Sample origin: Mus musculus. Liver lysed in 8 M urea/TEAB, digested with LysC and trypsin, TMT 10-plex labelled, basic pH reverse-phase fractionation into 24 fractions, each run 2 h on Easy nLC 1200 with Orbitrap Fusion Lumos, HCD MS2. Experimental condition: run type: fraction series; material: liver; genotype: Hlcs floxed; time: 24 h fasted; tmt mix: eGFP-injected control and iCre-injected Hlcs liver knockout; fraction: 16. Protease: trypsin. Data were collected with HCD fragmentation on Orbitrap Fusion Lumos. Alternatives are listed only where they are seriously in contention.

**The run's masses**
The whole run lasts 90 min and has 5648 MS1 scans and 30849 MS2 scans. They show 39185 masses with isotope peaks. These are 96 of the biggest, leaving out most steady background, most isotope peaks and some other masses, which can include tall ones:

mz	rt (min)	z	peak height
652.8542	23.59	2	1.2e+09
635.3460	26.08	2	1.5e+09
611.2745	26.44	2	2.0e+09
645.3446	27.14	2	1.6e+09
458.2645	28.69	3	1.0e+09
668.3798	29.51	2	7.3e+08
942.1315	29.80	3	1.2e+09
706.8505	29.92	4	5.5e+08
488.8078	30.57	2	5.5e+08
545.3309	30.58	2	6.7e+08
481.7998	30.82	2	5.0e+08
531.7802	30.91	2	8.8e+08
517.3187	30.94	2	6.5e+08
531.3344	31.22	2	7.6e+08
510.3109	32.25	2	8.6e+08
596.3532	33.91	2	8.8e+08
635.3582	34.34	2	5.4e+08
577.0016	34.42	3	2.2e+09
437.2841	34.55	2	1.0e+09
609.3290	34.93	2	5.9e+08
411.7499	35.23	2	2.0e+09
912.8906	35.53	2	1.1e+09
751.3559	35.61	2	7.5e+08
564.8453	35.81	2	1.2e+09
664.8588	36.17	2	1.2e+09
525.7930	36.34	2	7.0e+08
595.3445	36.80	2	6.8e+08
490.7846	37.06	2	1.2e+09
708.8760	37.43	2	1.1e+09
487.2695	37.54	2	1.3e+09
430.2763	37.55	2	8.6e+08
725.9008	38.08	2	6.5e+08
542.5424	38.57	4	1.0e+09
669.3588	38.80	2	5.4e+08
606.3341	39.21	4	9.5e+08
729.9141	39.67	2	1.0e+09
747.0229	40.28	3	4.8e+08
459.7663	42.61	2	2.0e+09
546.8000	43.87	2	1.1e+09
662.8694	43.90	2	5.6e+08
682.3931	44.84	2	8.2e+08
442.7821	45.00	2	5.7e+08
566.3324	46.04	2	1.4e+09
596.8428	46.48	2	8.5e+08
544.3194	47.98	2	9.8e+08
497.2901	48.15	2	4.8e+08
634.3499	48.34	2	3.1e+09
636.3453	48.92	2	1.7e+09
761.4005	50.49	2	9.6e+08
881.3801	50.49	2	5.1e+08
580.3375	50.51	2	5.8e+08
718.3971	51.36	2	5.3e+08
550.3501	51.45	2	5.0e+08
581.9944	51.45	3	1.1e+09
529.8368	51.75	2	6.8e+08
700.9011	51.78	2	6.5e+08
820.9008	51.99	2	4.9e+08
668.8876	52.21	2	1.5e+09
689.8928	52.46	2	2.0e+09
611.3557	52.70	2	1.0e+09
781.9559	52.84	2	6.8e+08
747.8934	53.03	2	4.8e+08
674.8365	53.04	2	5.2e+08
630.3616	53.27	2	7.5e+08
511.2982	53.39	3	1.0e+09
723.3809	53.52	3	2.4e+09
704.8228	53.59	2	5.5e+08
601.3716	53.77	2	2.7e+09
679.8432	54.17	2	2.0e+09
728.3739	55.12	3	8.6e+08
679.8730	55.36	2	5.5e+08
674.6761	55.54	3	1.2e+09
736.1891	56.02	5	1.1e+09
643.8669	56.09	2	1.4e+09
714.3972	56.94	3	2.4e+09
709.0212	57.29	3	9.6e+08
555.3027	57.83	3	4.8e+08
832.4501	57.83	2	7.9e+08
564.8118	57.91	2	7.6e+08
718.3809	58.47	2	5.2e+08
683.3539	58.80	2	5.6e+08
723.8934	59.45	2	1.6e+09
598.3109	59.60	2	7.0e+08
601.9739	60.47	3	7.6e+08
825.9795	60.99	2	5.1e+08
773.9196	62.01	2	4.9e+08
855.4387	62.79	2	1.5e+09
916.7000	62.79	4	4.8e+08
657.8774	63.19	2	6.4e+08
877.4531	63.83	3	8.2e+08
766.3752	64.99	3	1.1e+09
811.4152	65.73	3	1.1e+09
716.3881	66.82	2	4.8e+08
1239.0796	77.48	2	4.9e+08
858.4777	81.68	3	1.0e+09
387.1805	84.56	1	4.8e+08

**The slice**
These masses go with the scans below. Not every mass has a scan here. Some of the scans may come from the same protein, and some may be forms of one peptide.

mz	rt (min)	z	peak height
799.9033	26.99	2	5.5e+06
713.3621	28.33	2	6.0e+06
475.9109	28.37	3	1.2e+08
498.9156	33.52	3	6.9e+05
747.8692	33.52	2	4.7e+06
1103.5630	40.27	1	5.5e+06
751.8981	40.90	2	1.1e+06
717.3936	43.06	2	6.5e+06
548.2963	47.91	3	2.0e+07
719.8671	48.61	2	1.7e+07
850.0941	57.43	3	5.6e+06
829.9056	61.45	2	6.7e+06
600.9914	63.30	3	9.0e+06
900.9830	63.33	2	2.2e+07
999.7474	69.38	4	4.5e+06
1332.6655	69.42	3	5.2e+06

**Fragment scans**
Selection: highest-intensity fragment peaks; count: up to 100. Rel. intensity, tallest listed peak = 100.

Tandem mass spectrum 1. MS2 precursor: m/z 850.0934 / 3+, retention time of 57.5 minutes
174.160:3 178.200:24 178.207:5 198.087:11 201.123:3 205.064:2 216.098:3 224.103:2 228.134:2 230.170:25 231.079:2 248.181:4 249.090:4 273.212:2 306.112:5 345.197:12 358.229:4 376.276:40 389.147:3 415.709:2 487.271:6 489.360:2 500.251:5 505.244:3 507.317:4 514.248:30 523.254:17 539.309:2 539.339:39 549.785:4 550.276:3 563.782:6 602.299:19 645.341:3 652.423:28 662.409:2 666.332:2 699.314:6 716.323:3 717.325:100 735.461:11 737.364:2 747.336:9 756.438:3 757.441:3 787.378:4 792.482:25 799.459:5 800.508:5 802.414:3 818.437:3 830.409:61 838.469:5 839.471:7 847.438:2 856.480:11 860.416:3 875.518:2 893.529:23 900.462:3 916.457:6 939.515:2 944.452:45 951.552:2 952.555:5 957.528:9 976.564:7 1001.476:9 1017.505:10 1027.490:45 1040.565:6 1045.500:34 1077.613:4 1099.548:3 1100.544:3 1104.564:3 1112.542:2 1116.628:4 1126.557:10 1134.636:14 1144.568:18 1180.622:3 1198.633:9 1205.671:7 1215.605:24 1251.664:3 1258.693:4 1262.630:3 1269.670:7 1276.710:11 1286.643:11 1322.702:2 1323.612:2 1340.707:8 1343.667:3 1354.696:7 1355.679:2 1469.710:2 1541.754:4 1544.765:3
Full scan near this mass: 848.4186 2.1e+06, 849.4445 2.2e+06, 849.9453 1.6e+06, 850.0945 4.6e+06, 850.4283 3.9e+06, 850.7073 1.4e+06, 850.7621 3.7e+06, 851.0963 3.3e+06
Identified fragments:
m/z 198.087: internal NT-H2O
m/z 201.123: internal TV
m/z 205.064: internal GM[Oxidation]
m/z 216.098: internal NT
m/z 228.134: internal LN
m/z 230.170: whole tag
m/z 231.079: internal TM[Oxidation]-H2O
m/z 249.090: internal TM[Oxidation]
m/z 306.112: internal GTM[Oxidation]
m/z 358.229: b_2
m/z 376.276: y_1
m/z 487.271: b_3
m/z 539.339: y_2
m/z 602.299: b_4
m/z 652.423: y_3
m/z 699.314: b_5-H2O
m/z 717.325: b_5
m/z 735.461: y_4-CH4SO
m/z 792.482: y_5-CH4SO
m/z 799.459: y_4
m/z 802.414: a_6
m/z 830.409: b_6
m/z 856.480: y_5
m/z 893.529: y_6-CH4SO
m/z 916.457: a_7
m/z 939.515: y_6-H2O
m/z 944.452: b_7
m/z 957.528: y_6
m/z 1017.505: a_8
m/z 1027.490: b_8-H2O
m/z 1040.565: y_7-CH4SO
m/z 1045.500: b_8
m/z 1104.564: y_7
m/z 1126.557: b_9-H2O
m/z 1144.568: b_9
m/z 1198.633: y_9-CH4SO
m/z 1215.605: b_10
m/z 1262.630: y_9
m/z 1269.670: y_10-CH4SO
m/z 1286.643: b_11
m/z 1340.707: y_11-CH4SO
m/z 1343.667: b_12
Proposed sequence: [TMT6plex]-GAEDDLNTVAAGTM[Oxidation]TGM[Oxidation]LYK[TMT6plex]
Probability: 0.99
From: Mitochondrial import inner membrane translocase subunit Tim23 (Timm23, Q9WTQ8)

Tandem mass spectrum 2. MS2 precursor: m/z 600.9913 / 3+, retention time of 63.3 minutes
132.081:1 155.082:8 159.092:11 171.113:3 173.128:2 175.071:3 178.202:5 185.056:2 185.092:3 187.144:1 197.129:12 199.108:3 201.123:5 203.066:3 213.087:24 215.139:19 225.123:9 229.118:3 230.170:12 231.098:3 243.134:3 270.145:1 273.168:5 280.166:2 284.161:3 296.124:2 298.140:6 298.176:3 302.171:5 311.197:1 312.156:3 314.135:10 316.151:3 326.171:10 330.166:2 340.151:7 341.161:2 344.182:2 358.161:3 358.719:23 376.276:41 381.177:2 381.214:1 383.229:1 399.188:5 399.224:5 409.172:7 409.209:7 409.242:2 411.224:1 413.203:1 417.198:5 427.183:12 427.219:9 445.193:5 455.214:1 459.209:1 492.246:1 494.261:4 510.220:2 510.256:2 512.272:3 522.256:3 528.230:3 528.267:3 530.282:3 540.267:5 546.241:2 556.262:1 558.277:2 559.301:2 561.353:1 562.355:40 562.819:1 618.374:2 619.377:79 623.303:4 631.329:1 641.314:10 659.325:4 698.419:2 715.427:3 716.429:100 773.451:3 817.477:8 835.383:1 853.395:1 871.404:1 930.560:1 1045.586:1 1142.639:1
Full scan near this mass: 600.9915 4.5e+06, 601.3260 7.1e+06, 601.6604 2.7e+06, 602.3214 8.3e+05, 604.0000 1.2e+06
Identified fragments:
m/z 155.082: internal PG
m/z 159.092: W immonium
m/z 171.113: internal TP-CO
m/z 173.128: internal SI-CO
m/z 175.071: internal DS-CO
m/z 185.056: internal DS-H2O
m/z 185.092: internal PD-CO
m/z 199.108: internal TP
m/z 201.123: internal SI
m/z 203.066: internal DS
m/z 213.087: internal PD
m/z 215.139: a_2
m/z 225.123: b_2-H2O
m/z 229.118: internal LD
m/z 230.170: whole tag
m/z 243.134: b_2
m/z 273.168: y_2-NH3++
m/z 284.161: internal SIT-H2O
m/z 296.124: internal TPD-H2O
m/z 298.140: internal LDS-H2O
m/z 302.171: internal SIT
m/z 314.135: internal TPD
m/z 316.151: internal LDS
m/z 326.171: internal PDI
m/z 330.166: a_3
m/z 340.151: b_3-H2O
m/z 341.161: internal PGW
m/z 358.161: b_3
m/z 358.719: y_4++
m/z 376.276: y_1
m/z 399.224: internal SITP
m/z 409.242: y_5++
m/z 417.198: a_4
m/z 427.183: b_4-H2O
m/z 427.219: internal ITPD
m/z 445.193: b_4
m/z 530.282: a_5
m/z 540.267: b_5-H2O
m/z 558.277: b_5
m/z 562.355: y_2
m/z 562.819: y_8-H2O++
m/z 619.377: y_3
m/z 631.329: a_6
m/z 641.314: b_6-H2O
m/z 659.325: b_6
m/z 698.419: y_4-H2O
m/z 716.429: y_4
m/z 817.477: y_5
m/z 853.395: b_8-H2O
m/z 871.404: b_8
m/z 930.560: y_6
m/z 1045.586: y_7
m/z 1142.639: y_8
Proposed sequence: ELDSITPDITPGWK[TMT6plex]
Probability: 0.99
From: MICOS complex subunit Mic60 (Immt, Q8CAQ8)

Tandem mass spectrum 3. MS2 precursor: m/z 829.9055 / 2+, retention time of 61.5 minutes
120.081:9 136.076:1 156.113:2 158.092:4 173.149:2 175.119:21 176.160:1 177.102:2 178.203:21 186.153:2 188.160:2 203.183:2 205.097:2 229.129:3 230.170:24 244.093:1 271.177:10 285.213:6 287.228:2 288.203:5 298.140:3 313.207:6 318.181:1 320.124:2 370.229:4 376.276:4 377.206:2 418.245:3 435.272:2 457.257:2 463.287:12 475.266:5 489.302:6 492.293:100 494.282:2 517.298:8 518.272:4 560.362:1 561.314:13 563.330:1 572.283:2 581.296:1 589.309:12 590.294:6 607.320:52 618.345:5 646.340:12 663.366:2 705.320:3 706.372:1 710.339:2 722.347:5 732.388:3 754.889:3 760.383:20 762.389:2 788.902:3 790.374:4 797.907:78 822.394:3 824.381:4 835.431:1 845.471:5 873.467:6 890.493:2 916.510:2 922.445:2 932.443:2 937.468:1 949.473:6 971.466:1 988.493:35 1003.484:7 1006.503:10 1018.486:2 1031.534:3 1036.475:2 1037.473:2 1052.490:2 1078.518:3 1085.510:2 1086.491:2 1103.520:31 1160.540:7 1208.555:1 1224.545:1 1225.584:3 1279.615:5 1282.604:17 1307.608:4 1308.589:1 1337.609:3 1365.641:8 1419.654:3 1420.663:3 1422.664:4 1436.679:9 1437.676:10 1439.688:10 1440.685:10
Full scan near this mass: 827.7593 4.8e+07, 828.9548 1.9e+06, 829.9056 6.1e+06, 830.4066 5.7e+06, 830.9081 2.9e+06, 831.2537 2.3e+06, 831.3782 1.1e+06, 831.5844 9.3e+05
Identified fragments:
m/z 120.081: F immonium
m/z 158.092: y_1-NH3
m/z 175.119: y_1
m/z 230.170: whole tag
m/z 271.177: y_2-NH3
m/z 288.203: y_2
m/z 318.181: internal GFL
m/z 320.124: internal N[Deamidated]GF
m/z 370.229: b_2-CH4SO
m/z 377.206: b_1
m/z 418.245: y_3-NH3
m/z 435.272: y_3
m/z 475.266: y_4-NH3
m/z 492.293: y_4
m/z 517.298: b_3-CH4SO
m/z 581.296: b_3
m/z 590.294: y_5-NH3
m/z 607.320: y_5
m/z 646.340: b_4-CH4SO
m/z 705.320: y_6-NH3
m/z 710.339: b_4
m/z 722.347: y_6
m/z 760.383: b_5-CH4SO
m/z 797.907: prec-CH4SO++
m/z 824.381: b_5
m/z 835.431: y_7
m/z 873.467: b_6-CH4SO
m/z 932.443: y_8-NH3
m/z 937.468: b_6
m/z 949.473: y_8
m/z 988.493: b_7-CH4SO
m/z 1052.490: b_7
m/z 1078.518: y_9
m/z 1103.520: b_8-CH4SO
m/z 1160.540: b_9-CH4SO
m/z 1208.555: y_10-NH3
m/z 1224.545: b_9
m/z 1225.584: y_10
m/z 1282.604: y_11
m/z 1307.608: b_10-CH4SO
Proposed sequence: [TMT6plex]-M[Oxidation]GFENIDN[Deamidated]GFLR
Probability: 0.99
From: Peroxisomal acyl-coenzyme A oxidase 2 (Acox2, Q9QXD1)

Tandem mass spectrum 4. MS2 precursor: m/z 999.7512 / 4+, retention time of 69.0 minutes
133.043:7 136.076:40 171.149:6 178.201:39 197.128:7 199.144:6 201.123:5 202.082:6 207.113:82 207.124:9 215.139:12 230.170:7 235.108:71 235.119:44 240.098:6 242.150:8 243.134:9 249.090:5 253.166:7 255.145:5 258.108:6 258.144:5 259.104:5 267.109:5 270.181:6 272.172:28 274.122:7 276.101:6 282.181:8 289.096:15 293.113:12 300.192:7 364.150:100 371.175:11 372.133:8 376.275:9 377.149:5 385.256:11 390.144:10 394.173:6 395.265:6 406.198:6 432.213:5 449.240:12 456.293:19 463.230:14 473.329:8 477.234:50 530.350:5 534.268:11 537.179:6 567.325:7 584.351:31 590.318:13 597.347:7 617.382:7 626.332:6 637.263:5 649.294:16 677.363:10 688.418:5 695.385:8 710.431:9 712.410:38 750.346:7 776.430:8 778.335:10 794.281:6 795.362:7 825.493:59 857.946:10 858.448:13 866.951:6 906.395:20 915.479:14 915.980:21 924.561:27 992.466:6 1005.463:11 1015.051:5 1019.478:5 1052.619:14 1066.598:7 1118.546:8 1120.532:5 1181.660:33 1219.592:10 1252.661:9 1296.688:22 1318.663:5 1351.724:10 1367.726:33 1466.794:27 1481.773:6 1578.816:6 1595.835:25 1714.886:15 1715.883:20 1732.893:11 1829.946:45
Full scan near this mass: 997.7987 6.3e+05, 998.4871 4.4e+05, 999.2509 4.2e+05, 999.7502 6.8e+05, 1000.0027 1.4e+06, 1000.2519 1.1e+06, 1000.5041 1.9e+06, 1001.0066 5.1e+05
Identified fragments:
m/z 133.043: C(cam) immonium
m/z 136.076: Y immonium
m/z 171.149: internal VV-CO
m/z 197.128: internal TL-H2O
m/z 199.144: internal VV
m/z 201.123: internal VT
m/z 202.082: internal NS
m/z 207.113: a_2
m/z 207.124: internal PH-CO
m/z 215.139: internal TL
m/z 235.108: b_2
m/z 235.119: internal PH
m/z 240.098: internal QE-H2O
m/z 242.150: internal LQ
m/z 243.134: internal EI
m/z 249.090: internal TM[Oxidation]
m/z 255.145: y_2-NH3
m/z 258.108: internal QE
m/z 258.144: internal SGL
m/z 259.104: internal NSG
m/z 267.109: internal HE
m/z 270.181: internal GLV
m/z 272.172: y_2
m/z 274.122: internal IC[Carbamidomethyl]
m/z 276.101: internal M[Oxidation]Q
m/z 282.181: internal VVT-H2O
m/z 289.096: internal C[Carbamidomethyl]Q
m/z 293.113: internal YE
m/z 300.192: internal VVT
m/z 364.150: b_3
m/z 372.133: internal C[Carbamidomethyl]QT-H2O
m/z 377.149: internal QTM[Oxidation]
m/z 385.256: y_3
m/z 390.144: internal C[Carbamidomethyl]QT
m/z 406.198: internal YEI
m/z 449.240: a_4
m/z 456.293: y_4
m/z 463.230: internal PHEV
m/z 477.234: b_4
m/z 534.268: internal PHEVA
m/z 537.179: internal C[Carbamidomethyl]QTM[Oxidation]
m/z 567.325: y_5-NH3
m/z 584.351: y_5
m/z 590.318: b_5
m/z 649.294: internal PHEVAD
m/z 695.385: y_6-NH3
m/z 712.410: y_6
m/z 750.346: b_6
m/z 825.493: y_7
m/z 857.946: y_15-H2O++
m/z 858.448: y_15-H2O++ isotope
m/z 866.951: y_15++
m/z 915.479: y_16++
m/z 915.980: y_16++ isotope
m/z 924.561: y_8
m/z 1052.619: y_9
m/z 1181.660: y_10
m/z 1296.688: y_11
m/z 1367.726: y_12
m/z 1466.794: y_13
m/z 1578.816: y_14-NH3
m/z 1595.835: y_14
m/z 1714.886: y_15-H2O
m/z 1715.883: y_15-NH3
m/z 1732.893: y_15
m/z 1829.946: y_16
Proposed sequence: AYEIIC[Carbamidomethyl]QTM[Oxidation]QENSGLVVTLPHEVADEQVLQQALRP
Probability: 0.99
From: Urocanate hydratase (Uroc1, Q8VC12)

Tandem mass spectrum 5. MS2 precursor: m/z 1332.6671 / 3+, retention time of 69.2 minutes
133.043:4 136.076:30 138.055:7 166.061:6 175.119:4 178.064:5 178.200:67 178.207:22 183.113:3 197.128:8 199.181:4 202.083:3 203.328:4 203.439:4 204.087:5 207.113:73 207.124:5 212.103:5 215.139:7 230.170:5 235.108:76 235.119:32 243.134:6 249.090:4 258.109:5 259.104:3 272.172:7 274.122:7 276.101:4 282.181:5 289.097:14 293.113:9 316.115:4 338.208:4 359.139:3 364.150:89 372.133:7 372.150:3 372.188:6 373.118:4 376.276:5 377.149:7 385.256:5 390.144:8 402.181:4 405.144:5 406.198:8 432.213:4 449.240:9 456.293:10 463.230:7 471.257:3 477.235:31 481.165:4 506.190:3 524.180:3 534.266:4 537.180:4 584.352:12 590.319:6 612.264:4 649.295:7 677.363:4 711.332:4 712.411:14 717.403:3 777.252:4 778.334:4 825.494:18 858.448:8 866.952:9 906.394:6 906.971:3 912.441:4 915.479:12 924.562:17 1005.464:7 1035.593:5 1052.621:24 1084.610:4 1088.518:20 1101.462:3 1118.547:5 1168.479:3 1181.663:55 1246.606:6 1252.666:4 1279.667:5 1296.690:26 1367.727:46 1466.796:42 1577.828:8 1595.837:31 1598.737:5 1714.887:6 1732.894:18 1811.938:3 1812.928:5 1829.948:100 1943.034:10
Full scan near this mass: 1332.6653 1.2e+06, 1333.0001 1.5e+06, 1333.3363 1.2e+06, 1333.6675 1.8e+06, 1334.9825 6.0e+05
The same neutral mass as scan 4, in a different charge state and at about the same time. Recurring here: scan 4's y_11, y_12, y_13, y_14, y_15, y_15++, y_16 and y_16++.
Identified fragments:
m/z 133.043: C(cam) immonium
m/z 136.076: Y immonium
m/z 197.128: internal TL-H2O
m/z 202.083: internal NS
m/z 207.113: a_2
m/z 207.124: internal PH-CO
m/z 215.139: internal TL
m/z 235.108: b_2
m/z 235.119: internal PH
m/z 243.134: internal EI
m/z 249.090: internal TM[Oxidation]
m/z 258.109: internal QE
m/z 259.104: internal NSG
m/z 272.172: y_2
m/z 274.122: internal IC[Carbamidomethyl]
m/z 276.101: internal M[Oxidation]Q
m/z 289.097: internal C[Carbamidomethyl]Q
m/z 293.113: internal YE
m/z 316.115: internal ADE
m/z 359.139: internal QTM[Oxidation]-H2O
m/z 364.150: b_3
m/z 372.133: internal C[Carbamidomethyl]QT-H2O
m/z 372.150: internal QEN
m/z 372.188: internal NSGL
m/z 377.149: internal QTM[Oxidation]
m/z 385.256: y_3
m/z 390.144: internal C[Carbamidomethyl]QT
m/z 402.181: internal IC[Carbamidomethyl]Q
m/z 405.144: internal M[Oxidation]QE
m/z 406.198: internal YEI
m/z 449.240: a_4
m/z 456.293: y_4
m/z 463.230: internal PHEV
m/z 477.235: b_4
m/z 506.190: internal TM[Oxidation]QE
m/z 534.266: internal PHEVA
m/z 537.180: internal C[Carbamidomethyl]QTM[Oxidation]
m/z 584.352: y_5
m/z 590.319: b_5
m/z 649.295: internal PHEVAD
m/z 712.411: y_6
m/z 825.494: y_7
m/z 866.952: y_15++
m/z 906.971: y_16-NH3++
m/z 915.479: y_16++
m/z 924.562: y_8
m/z 1035.593: y_9-NH3
m/z 1052.621: y_9
m/z 1181.663: y_10
m/z 1279.667: y_11-NH3
m/z 1296.690: y_11
m/z 1367.727: y_12
m/z 1466.796: y_13
m/z 1577.828: y_14-H2O
m/z 1595.837: y_14
m/z 1714.887: y_15-H2O
m/z 1732.894: y_15
m/z 1811.938: y_16-H2O
m/z 1812.928: y_16-NH3
m/z 1829.948: y_16
m/z 1943.034: y_17
Proposed sequence: AYEIIC[Carbamidomethyl]QTM[Oxidation]QENSGLVVTLPHEVADEQVLQQALRP
Probability: 0.99
From: Urocanate hydratase (Uroc1, Q8VC12)

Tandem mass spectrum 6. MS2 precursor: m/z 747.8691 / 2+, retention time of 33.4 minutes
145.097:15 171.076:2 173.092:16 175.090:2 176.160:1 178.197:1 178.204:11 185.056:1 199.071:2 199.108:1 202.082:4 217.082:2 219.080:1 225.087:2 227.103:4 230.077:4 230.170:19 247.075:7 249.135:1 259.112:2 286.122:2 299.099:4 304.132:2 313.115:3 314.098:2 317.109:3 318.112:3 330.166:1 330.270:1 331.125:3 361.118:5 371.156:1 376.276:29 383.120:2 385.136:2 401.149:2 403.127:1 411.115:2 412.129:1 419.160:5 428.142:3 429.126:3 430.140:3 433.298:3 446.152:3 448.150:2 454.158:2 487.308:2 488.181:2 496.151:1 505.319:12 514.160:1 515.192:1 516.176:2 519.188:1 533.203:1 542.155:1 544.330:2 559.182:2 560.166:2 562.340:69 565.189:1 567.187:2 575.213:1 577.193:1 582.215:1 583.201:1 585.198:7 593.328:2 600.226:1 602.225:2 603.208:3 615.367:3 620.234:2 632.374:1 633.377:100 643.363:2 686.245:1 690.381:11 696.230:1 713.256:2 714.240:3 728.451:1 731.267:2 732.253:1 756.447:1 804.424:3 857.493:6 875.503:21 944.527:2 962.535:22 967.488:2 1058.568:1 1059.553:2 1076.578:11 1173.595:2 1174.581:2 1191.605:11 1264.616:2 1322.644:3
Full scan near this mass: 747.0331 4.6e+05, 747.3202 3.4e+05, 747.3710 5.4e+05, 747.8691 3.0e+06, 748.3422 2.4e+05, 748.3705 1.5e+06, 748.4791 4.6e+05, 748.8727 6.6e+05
Identified fragments:
m/z 145.097: a_2
m/z 173.092: b_2
m/z 199.071: internal SE-H2O
m/z 202.082: internal NS
m/z 217.082: internal SE
m/z 219.080: internal MD-CO
m/z 230.077: internal DN
m/z 230.170: whole tag
m/z 247.075: internal MD
m/z 286.122: b_3-H2O
m/z 299.099: internal DNS-H2O
m/z 304.132: b_3
m/z 313.115: internal NSE-H2O
m/z 317.109: internal DNS
m/z 318.112: internal AMD
m/z 330.166: internal SEI
m/z 331.125: internal NSE
m/z 361.118: internal MDN
m/z 376.276: y_1
m/z 401.149: b_4-H2O
m/z 419.160: b_4
m/z 446.152: internal DNSE
m/z 448.150: internal MDNS
m/z 487.308: y_2-H2O
m/z 505.319: y_2
m/z 515.192: b_5-H2O
m/z 516.176: b_5-NH3
m/z 533.203: b_5
m/z 544.330: y_3-H2O
m/z 562.340: y_3
m/z 602.225: b_6-H2O
m/z 603.208: b_6-NH3
m/z 615.367: y_4-H2O
m/z 620.234: b_6
m/z 633.377: y_4
m/z 728.451: y_5-H2O
m/z 731.267: b_7-H2O
m/z 732.253: b_7-NH3
m/z 857.493: y_6-H2O
m/z 875.503: y_6
m/z 944.527: y_7-H2O
m/z 962.535: y_7
m/z 1058.568: y_8-H2O
m/z 1059.553: y_8-NH3
m/z 1076.578: y_8
m/z 1173.595: y_9-H2O
m/z 1174.581: y_9-NH3
m/z 1191.605: y_9
m/z 1322.644: y_10
Proposed sequence: TAMDNSEIAGEK[TMT6plex]
Probability: 0.99
From: MICOS complex subunit Mic60 (Immt, Q8CAQ8)

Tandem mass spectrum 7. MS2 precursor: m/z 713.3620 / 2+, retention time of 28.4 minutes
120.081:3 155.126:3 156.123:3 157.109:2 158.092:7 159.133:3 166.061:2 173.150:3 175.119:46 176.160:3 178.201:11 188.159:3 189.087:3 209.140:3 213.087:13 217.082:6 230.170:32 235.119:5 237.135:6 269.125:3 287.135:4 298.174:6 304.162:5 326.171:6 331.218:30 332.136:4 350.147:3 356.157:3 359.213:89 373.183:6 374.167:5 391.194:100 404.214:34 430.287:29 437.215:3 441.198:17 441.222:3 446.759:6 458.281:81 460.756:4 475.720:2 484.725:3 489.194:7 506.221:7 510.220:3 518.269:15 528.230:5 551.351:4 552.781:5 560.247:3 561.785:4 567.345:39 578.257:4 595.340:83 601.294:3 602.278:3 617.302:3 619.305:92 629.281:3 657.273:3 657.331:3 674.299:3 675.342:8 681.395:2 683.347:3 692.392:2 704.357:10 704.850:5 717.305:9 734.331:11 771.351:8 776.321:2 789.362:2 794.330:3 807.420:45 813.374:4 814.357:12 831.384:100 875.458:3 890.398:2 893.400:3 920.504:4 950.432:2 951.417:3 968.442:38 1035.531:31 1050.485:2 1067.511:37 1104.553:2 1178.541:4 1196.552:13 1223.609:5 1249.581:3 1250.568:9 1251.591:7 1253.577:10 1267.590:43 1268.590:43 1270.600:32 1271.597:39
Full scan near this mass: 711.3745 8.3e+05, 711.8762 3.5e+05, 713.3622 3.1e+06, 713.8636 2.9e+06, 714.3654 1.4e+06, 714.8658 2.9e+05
Identified fragments:
m/z 157.109: y_1-H2O
m/z 158.092: y_1-NH3
m/z 175.119: y_1
m/z 189.087: internal SE-CO
m/z 209.140: internal VH-CO
m/z 213.087: internal PD
m/z 217.082: internal SE
m/z 230.170: whole tag
m/z 235.119: internal HP
m/z 237.135: internal VH
m/z 287.135: y_2-NH3
m/z 304.162: y_2
m/z 326.171: internal PDI
m/z 331.218: a_1
m/z 350.147: internal HPD
m/z 359.213: b_1
m/z 373.183: y_3-H2O
m/z 374.167: y_3-NH3
m/z 391.194: y_3
m/z 404.214: b_5++
m/z 430.287: a_2
m/z 441.198: internal PDID
m/z 458.281: b_2
m/z 460.756: b_6++
m/z 475.720: y_8-H2O++
m/z 484.725: y_8++
m/z 489.194: y_4-NH3
m/z 506.221: y_4
m/z 518.269: b_7++
m/z 528.230: internal PDIDS
m/z 552.781: b_8-H2O++
m/z 561.785: b_8++
m/z 567.345: a_3
m/z 595.340: b_3
m/z 601.294: y_5-H2O
m/z 602.278: y_5-NH3
m/z 617.302: b_9-H2O++
m/z 619.305: y_5
m/z 657.273: internal PDIDSE
m/z 692.392: b_4
m/z 704.357: prec-H2O++
m/z 704.850: prec-NH3++
m/z 717.305: y_6-NH3
m/z 734.331: y_6
m/z 807.420: b_5
m/z 813.374: y_7-H2O
m/z 814.357: y_7-NH3
m/z 831.384: y_7
m/z 920.504: b_6
m/z 950.432: y_8-H2O
m/z 951.417: y_8-NH3
m/z 968.442: y_8
m/z 1035.531: b_7
m/z 1050.485: y_9-NH3
m/z 1067.511: y_9
m/z 1104.553: b_8-H2O
Proposed sequence: [TMT6plex]-EVHPDIDSER
Probability: 0.99
From: Peroxisomal acyl-coenzyme A oxidase 2 (Acox2, Q9QXD1)

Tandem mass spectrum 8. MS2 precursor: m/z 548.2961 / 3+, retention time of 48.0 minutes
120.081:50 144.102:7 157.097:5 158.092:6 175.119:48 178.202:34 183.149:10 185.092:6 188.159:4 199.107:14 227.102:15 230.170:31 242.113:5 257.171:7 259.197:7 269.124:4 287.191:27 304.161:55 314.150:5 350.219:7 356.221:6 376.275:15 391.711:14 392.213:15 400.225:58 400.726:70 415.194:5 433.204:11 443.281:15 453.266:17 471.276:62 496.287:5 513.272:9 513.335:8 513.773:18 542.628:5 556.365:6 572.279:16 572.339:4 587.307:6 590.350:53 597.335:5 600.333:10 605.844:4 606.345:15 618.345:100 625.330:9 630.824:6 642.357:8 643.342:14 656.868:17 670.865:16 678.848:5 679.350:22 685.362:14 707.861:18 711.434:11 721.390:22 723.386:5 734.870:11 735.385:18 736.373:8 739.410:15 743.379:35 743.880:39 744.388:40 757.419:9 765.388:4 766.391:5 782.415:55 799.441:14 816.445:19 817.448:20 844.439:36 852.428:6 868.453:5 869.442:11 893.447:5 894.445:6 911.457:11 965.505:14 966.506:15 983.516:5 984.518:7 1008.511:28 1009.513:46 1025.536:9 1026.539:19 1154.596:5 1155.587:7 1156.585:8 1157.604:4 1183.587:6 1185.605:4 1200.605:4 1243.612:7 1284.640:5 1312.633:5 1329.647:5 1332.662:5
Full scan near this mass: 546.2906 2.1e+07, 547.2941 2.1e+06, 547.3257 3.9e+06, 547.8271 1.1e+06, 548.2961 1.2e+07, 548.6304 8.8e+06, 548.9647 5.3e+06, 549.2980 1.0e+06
Identified fragments:
m/z 120.081: F immonium
m/z 157.097: internal PS-CO
m/z 158.092: y_1-NH3
m/z 175.119: y_1
m/z 185.092: internal PS
m/z 199.107: internal PE-CO
m/z 227.102: internal PE
m/z 230.170: whole tag
m/z 259.197: a_1
m/z 287.191: b_1
m/z 304.161: y_2
m/z 391.711: y_6-NH3++
m/z 400.225: y_6++
m/z 415.194: y_3-H2O
m/z 433.204: y_3
m/z 443.281: a_3
m/z 453.266: b_3-H2O
m/z 471.276: b_3
m/z 496.287: internal EPLR
m/z 513.272: y_8++
m/z 572.279: y_4-NH3
m/z 590.350: a_4
m/z 597.335: b_9-NH3++
m/z 600.333: b_4-H2O
m/z 605.844: b_9++
m/z 618.345: b_4
m/z 625.330: internal PLREE
m/z 678.848: y_11++
m/z 685.362: y_5-NH3
m/z 782.415: y_6-NH3
m/z 799.441: y_6
m/z 816.445: a_6
m/z 817.448: a_6 isotope
m/z 844.439: b_6
m/z 911.457: y_7-NH3
m/z 1008.511: y_8-NH3
m/z 1025.536: y_8
m/z 1154.596: y_9-H2O
m/z 1155.587: y_9-NH3
m/z 1156.585: y_9-NH3 isotope
Proposed sequence: [TMT6plex]-GPSFPEPLREER
Probability: 0.99
From: Uroporphyrinogen decarboxylase (Urod, P70697)

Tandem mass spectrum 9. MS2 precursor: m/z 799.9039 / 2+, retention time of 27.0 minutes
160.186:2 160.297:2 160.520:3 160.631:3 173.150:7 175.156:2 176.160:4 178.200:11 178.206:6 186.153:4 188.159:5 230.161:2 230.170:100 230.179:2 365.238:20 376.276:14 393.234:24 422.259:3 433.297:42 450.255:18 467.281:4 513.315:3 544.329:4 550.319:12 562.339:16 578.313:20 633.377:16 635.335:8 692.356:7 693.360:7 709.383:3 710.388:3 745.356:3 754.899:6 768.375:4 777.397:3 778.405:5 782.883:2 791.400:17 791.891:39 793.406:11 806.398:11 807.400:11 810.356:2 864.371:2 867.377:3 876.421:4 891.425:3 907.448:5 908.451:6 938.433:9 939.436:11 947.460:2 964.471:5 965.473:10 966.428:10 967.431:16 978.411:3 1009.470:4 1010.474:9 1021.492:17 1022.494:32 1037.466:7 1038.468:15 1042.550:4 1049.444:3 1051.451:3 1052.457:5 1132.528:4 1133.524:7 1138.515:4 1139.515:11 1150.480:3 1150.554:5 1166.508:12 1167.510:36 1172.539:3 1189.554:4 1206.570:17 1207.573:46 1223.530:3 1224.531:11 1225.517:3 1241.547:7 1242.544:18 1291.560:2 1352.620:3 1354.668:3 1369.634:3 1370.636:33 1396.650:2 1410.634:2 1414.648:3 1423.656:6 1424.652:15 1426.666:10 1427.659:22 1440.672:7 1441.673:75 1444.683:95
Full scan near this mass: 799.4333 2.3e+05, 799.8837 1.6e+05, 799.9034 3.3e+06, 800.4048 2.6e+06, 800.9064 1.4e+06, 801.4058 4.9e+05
Identified fragments:
m/z 230.170: whole tag
m/z 365.238: a_1
m/z 376.276: y_1
m/z 393.234: b_1
m/z 422.259: a_2
m/z 433.297: y_2
m/z 450.255: b_2
m/z 544.329: y_3-H2O
m/z 550.319: a_3
m/z 562.339: y_3
m/z 578.313: b_3
m/z 633.377: y_4
m/z 635.335: b_4
m/z 692.356: b_5
m/z 778.405: a_6
m/z 793.406: y_5
m/z 806.398: b_6
m/z 807.400: b_6 isotope
m/z 907.448: y_6
m/z 938.433: a_7
m/z 964.471: y_7
m/z 966.428: b_7
m/z 1009.470: a_8
m/z 1021.492: y_8
m/z 1037.466: b_8
m/z 1132.528: y_9-NH3
m/z 1138.515: a_9
m/z 1166.508: b_9
m/z 1189.554: y_10-NH3
m/z 1206.570: y_10
m/z 1223.530: b_10
Proposed sequence: [TMT6plex]-YGQGGNC[Carbamidomethyl]AEGK[TMT6plex]
Probability: 0.99
From: Secernin-3 (Scrn3, Q3TMH2)

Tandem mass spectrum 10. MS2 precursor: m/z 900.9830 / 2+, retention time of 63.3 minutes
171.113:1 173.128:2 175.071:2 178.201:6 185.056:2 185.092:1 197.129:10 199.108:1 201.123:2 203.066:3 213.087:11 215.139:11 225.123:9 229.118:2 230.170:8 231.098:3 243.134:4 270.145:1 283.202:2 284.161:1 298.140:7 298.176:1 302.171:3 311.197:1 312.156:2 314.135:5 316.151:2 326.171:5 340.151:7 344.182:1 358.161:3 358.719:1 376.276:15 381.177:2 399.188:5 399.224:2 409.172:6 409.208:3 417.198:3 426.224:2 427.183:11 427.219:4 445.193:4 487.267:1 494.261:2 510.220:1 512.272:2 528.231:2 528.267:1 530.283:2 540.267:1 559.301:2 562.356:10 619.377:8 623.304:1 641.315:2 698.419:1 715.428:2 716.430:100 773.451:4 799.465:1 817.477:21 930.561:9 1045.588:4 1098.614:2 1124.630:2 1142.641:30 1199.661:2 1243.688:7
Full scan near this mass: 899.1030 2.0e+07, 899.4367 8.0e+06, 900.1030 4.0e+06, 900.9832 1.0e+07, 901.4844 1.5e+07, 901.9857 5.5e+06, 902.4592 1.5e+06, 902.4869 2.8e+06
Same neutral mass as scan 2, at another charge and at about the same time. Shared peaks include that scan's y_1, y_2, y_3, y_4, y_5, y_6, y_7 and y_8.
Identified fragments:
m/z 171.113: internal TP-CO
m/z 173.128: internal SI-CO
m/z 175.071: internal DS-CO
m/z 185.056: internal DS-H2O
m/z 185.092: internal PD-CO
m/z 199.108: internal TP
m/z 201.123: internal SI
m/z 203.066: internal DS
m/z 213.087: internal PD
m/z 215.139: a_2
m/z 225.123: b_2-H2O
m/z 229.118: internal LD
m/z 230.170: whole tag
m/z 243.134: b_2
m/z 284.161: internal SIT-H2O
m/z 298.140: internal LDS-H2O
m/z 302.171: internal SIT
m/z 314.135: internal TPD
m/z 316.151: internal LDS
m/z 326.171: internal PDI
m/z 340.151: b_3-H2O
m/z 358.161: b_3
m/z 376.276: y_1
m/z 399.224: internal SITP
m/z 417.198: a_4
m/z 427.183: b_4-H2O
m/z 427.219: internal ITPD
m/z 445.193: b_4
m/z 540.267: b_5-H2O
m/z 562.356: y_2
m/z 619.377: y_3
m/z 641.315: b_6-H2O
m/z 698.419: y_4-H2O
m/z 716.430: y_4
m/z 799.465: y_5-H2O
m/z 817.477: y_5
m/z 930.561: y_6
m/z 1045.588: y_7
m/z 1124.630: y_8-H2O
m/z 1142.641: y_8
m/z 1243.688: y_9
Proposed sequence: ELDSITPDITPGWK[TMT6plex]
Probability: 0.99
From: MICOS complex subunit Mic60 (Immt, Q8CAQ8)

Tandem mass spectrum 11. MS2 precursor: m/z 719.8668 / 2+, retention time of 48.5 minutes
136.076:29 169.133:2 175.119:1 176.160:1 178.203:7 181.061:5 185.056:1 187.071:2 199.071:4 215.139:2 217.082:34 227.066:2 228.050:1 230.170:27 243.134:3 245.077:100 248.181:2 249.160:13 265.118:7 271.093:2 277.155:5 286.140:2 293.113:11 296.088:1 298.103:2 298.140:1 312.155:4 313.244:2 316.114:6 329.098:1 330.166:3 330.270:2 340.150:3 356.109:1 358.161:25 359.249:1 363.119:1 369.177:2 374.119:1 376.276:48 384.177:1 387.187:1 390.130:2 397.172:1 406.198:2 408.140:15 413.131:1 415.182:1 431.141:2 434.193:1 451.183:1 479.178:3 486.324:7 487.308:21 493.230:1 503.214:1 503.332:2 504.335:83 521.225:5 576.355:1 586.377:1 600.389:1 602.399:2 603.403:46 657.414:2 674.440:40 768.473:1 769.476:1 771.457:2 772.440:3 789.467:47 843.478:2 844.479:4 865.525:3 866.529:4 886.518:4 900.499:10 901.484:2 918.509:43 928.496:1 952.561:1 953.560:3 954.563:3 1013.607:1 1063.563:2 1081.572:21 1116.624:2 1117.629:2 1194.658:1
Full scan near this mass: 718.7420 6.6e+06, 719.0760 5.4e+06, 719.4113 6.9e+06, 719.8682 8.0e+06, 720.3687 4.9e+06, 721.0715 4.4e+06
Identified fragments:
m/z 136.076: Y immonium
m/z 187.071: internal DA
m/z 215.139: internal EL-CO
m/z 217.082: a_2
m/z 227.066: b_2-H2O
m/z 230.170: whole tag
m/z 243.134: internal EL
m/z 245.077: b_2
m/z 249.160: internal LY-CO
m/z 265.118: internal YE-CO
m/z 277.155: internal LY
m/z 286.140: internal DAV
m/z 293.113: internal YE
m/z 298.103: internal EDA-H2O
m/z 316.114: internal EDA
m/z 330.166: a_3
m/z 340.150: b_3-H2O
m/z 358.161: b_3
m/z 359.249: y_1-NH3
m/z 376.276: y_1
m/z 390.130: internal YED-H2O
m/z 406.198: internal ELY
m/z 408.140: internal YED
m/z 415.182: internal EDAV
m/z 479.178: internal YEDA
m/z 486.324: y_2-H2O
m/z 487.308: y_2-NH3
m/z 493.230: a_4
m/z 503.214: b_4-H2O
m/z 504.335: y_2
m/z 521.225: b_4
m/z 586.377: y_3-NH3
m/z 603.403: y_3
m/z 657.414: y_4-NH3
m/z 674.440: y_4
m/z 771.457: y_5-H2O
m/z 772.440: y_5-NH3
m/z 789.467: y_5
m/z 900.499: y_6-H2O
m/z 901.484: y_6-NH3
m/z 918.509: y_6
m/z 1063.563: y_7-H2O
m/z 1081.572: y_7
m/z 1194.658: y_8
Proposed sequence: DELYEDAVQK[TMT6plex]
Probability: 0.99
From: Peroxisomal acyl-coenzyme A oxidase 2 (Acox2, Q9QXD1)

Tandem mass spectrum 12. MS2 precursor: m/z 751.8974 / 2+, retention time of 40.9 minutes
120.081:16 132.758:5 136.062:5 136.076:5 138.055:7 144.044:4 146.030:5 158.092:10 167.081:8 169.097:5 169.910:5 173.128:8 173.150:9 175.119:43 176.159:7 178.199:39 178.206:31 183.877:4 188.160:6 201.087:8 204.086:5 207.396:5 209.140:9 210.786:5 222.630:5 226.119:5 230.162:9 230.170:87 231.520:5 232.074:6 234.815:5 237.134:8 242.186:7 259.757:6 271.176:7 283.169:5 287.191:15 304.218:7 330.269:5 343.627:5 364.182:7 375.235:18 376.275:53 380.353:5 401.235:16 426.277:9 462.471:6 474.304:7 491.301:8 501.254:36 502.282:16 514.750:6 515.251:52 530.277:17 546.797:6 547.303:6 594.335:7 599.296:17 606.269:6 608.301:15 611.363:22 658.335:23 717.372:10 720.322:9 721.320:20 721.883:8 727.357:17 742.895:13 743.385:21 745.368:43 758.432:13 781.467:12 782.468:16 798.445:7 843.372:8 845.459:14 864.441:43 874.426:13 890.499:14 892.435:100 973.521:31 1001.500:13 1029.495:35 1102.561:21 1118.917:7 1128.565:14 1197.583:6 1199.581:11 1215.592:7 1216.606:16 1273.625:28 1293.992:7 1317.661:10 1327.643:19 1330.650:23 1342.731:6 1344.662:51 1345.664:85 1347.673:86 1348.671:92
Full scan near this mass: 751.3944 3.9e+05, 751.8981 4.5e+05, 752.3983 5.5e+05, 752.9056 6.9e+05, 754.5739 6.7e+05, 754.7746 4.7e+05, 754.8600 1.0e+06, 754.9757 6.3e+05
Identified fragments:
m/z 120.081: F immonium
m/z 158.092: y_1-NH3
m/z 175.119: y_1
m/z 230.170: whole tag
m/z 271.176: y_2-NH3
m/z 287.191: b_1
m/z 375.235: y_3
m/z 401.235: b_2
m/z 474.304: y_4
m/z 502.282: a_3
m/z 515.251: b_7++
m/z 530.277: b_3
m/z 594.335: y_5-NH3
m/z 599.296: b_9-H2O++
m/z 608.301: b_9++
m/z 611.363: y_5
m/z 658.335: b_4
m/z 717.372: a_5
m/z 727.357: b_5-H2O
m/z 742.895: prec-H2O++
m/z 743.385: prec-NH3++
m/z 745.368: b_5
m/z 758.432: y_6
m/z 845.459: y_7
m/z 864.441: a_6
m/z 874.426: b_6-H2O
m/z 892.435: b_6
m/z 973.521: y_8
m/z 1001.500: a_7
m/z 1029.495: b_7
m/z 1102.561: y_9
m/z 1128.565: b_8
m/z 1197.583: b_9-H2O
m/z 1199.581: y_10-NH3
m/z 1215.592: b_9
m/z 1216.606: y_10
Proposed sequence: [TMT6plex]-GNEQSFHVSLR
Probability: 0.99
From: H-2 class I histocompatibility antigen, Q10 alpha chain (H2-Q10, P01898)

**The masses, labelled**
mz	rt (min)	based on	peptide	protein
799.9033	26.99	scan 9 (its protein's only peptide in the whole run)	[TMT6plex]-YGQGGNC[Carbamidomethyl]AEGK[TMT6plex]	Scrn3 (rests on one peptide)
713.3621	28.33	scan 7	[TMT6plex]-EVHPDIDSER	Acox2
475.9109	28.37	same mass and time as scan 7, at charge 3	[TMT6plex]-EVHPDIDSER	Acox2
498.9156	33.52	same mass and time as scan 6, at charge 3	TAMDNSEIAGEK[TMT6plex]	Immt
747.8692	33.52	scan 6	TAMDNSEIAGEK[TMT6plex]	Immt
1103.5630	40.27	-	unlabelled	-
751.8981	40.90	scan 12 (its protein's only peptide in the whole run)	[TMT6plex]-GNEQSFHVSLR	H2-Q10 (rests on one peptide)
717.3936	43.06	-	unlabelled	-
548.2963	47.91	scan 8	[TMT6plex]-GPSFPEPLREER	Urod
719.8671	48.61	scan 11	DELYEDAVQK[TMT6plex]	Acox2
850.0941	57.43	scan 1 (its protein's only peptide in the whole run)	[TMT6plex]-GAEDDLNTVAAGTM[Oxidation]TGM[Oxidation]LYK[TMT6plex]	Timm23 (rests on one peptide)
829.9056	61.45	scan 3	[TMT6plex]-M[Oxidation]GFENIDN[Deamidated]GFLR	Acox2
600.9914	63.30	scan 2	ELDSITPDITPGWK[TMT6plex]	Immt
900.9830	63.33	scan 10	ELDSITPDITPGWK[TMT6plex]	Immt
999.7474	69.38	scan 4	AYEIIC[Carbamidomethyl]QTM[Oxidation]QENSGLVVTLPHEVADEQVLQQALRP	Uroc1
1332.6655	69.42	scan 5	AYEIIC[Carbamidomethyl]QTM[Oxidation]QENSGLVVTLPHEVADEQVLQQALRP	Uroc1

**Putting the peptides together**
- Scans 2, 6 and 10: 2 peptides of MICOS complex subunit Mic60 (Immt, Q8CAQ8). These scans cover residues 257-268 and 371-384 of its 757 residues.
- Scans 3, 7 and 11: 3 peptides of Peroxisomal acyl-coenzyme A oxidase 2 (Acox2, Q9QXD1). These scans cover residues 17-26, 74-83 and 245-256 of its 681 residues.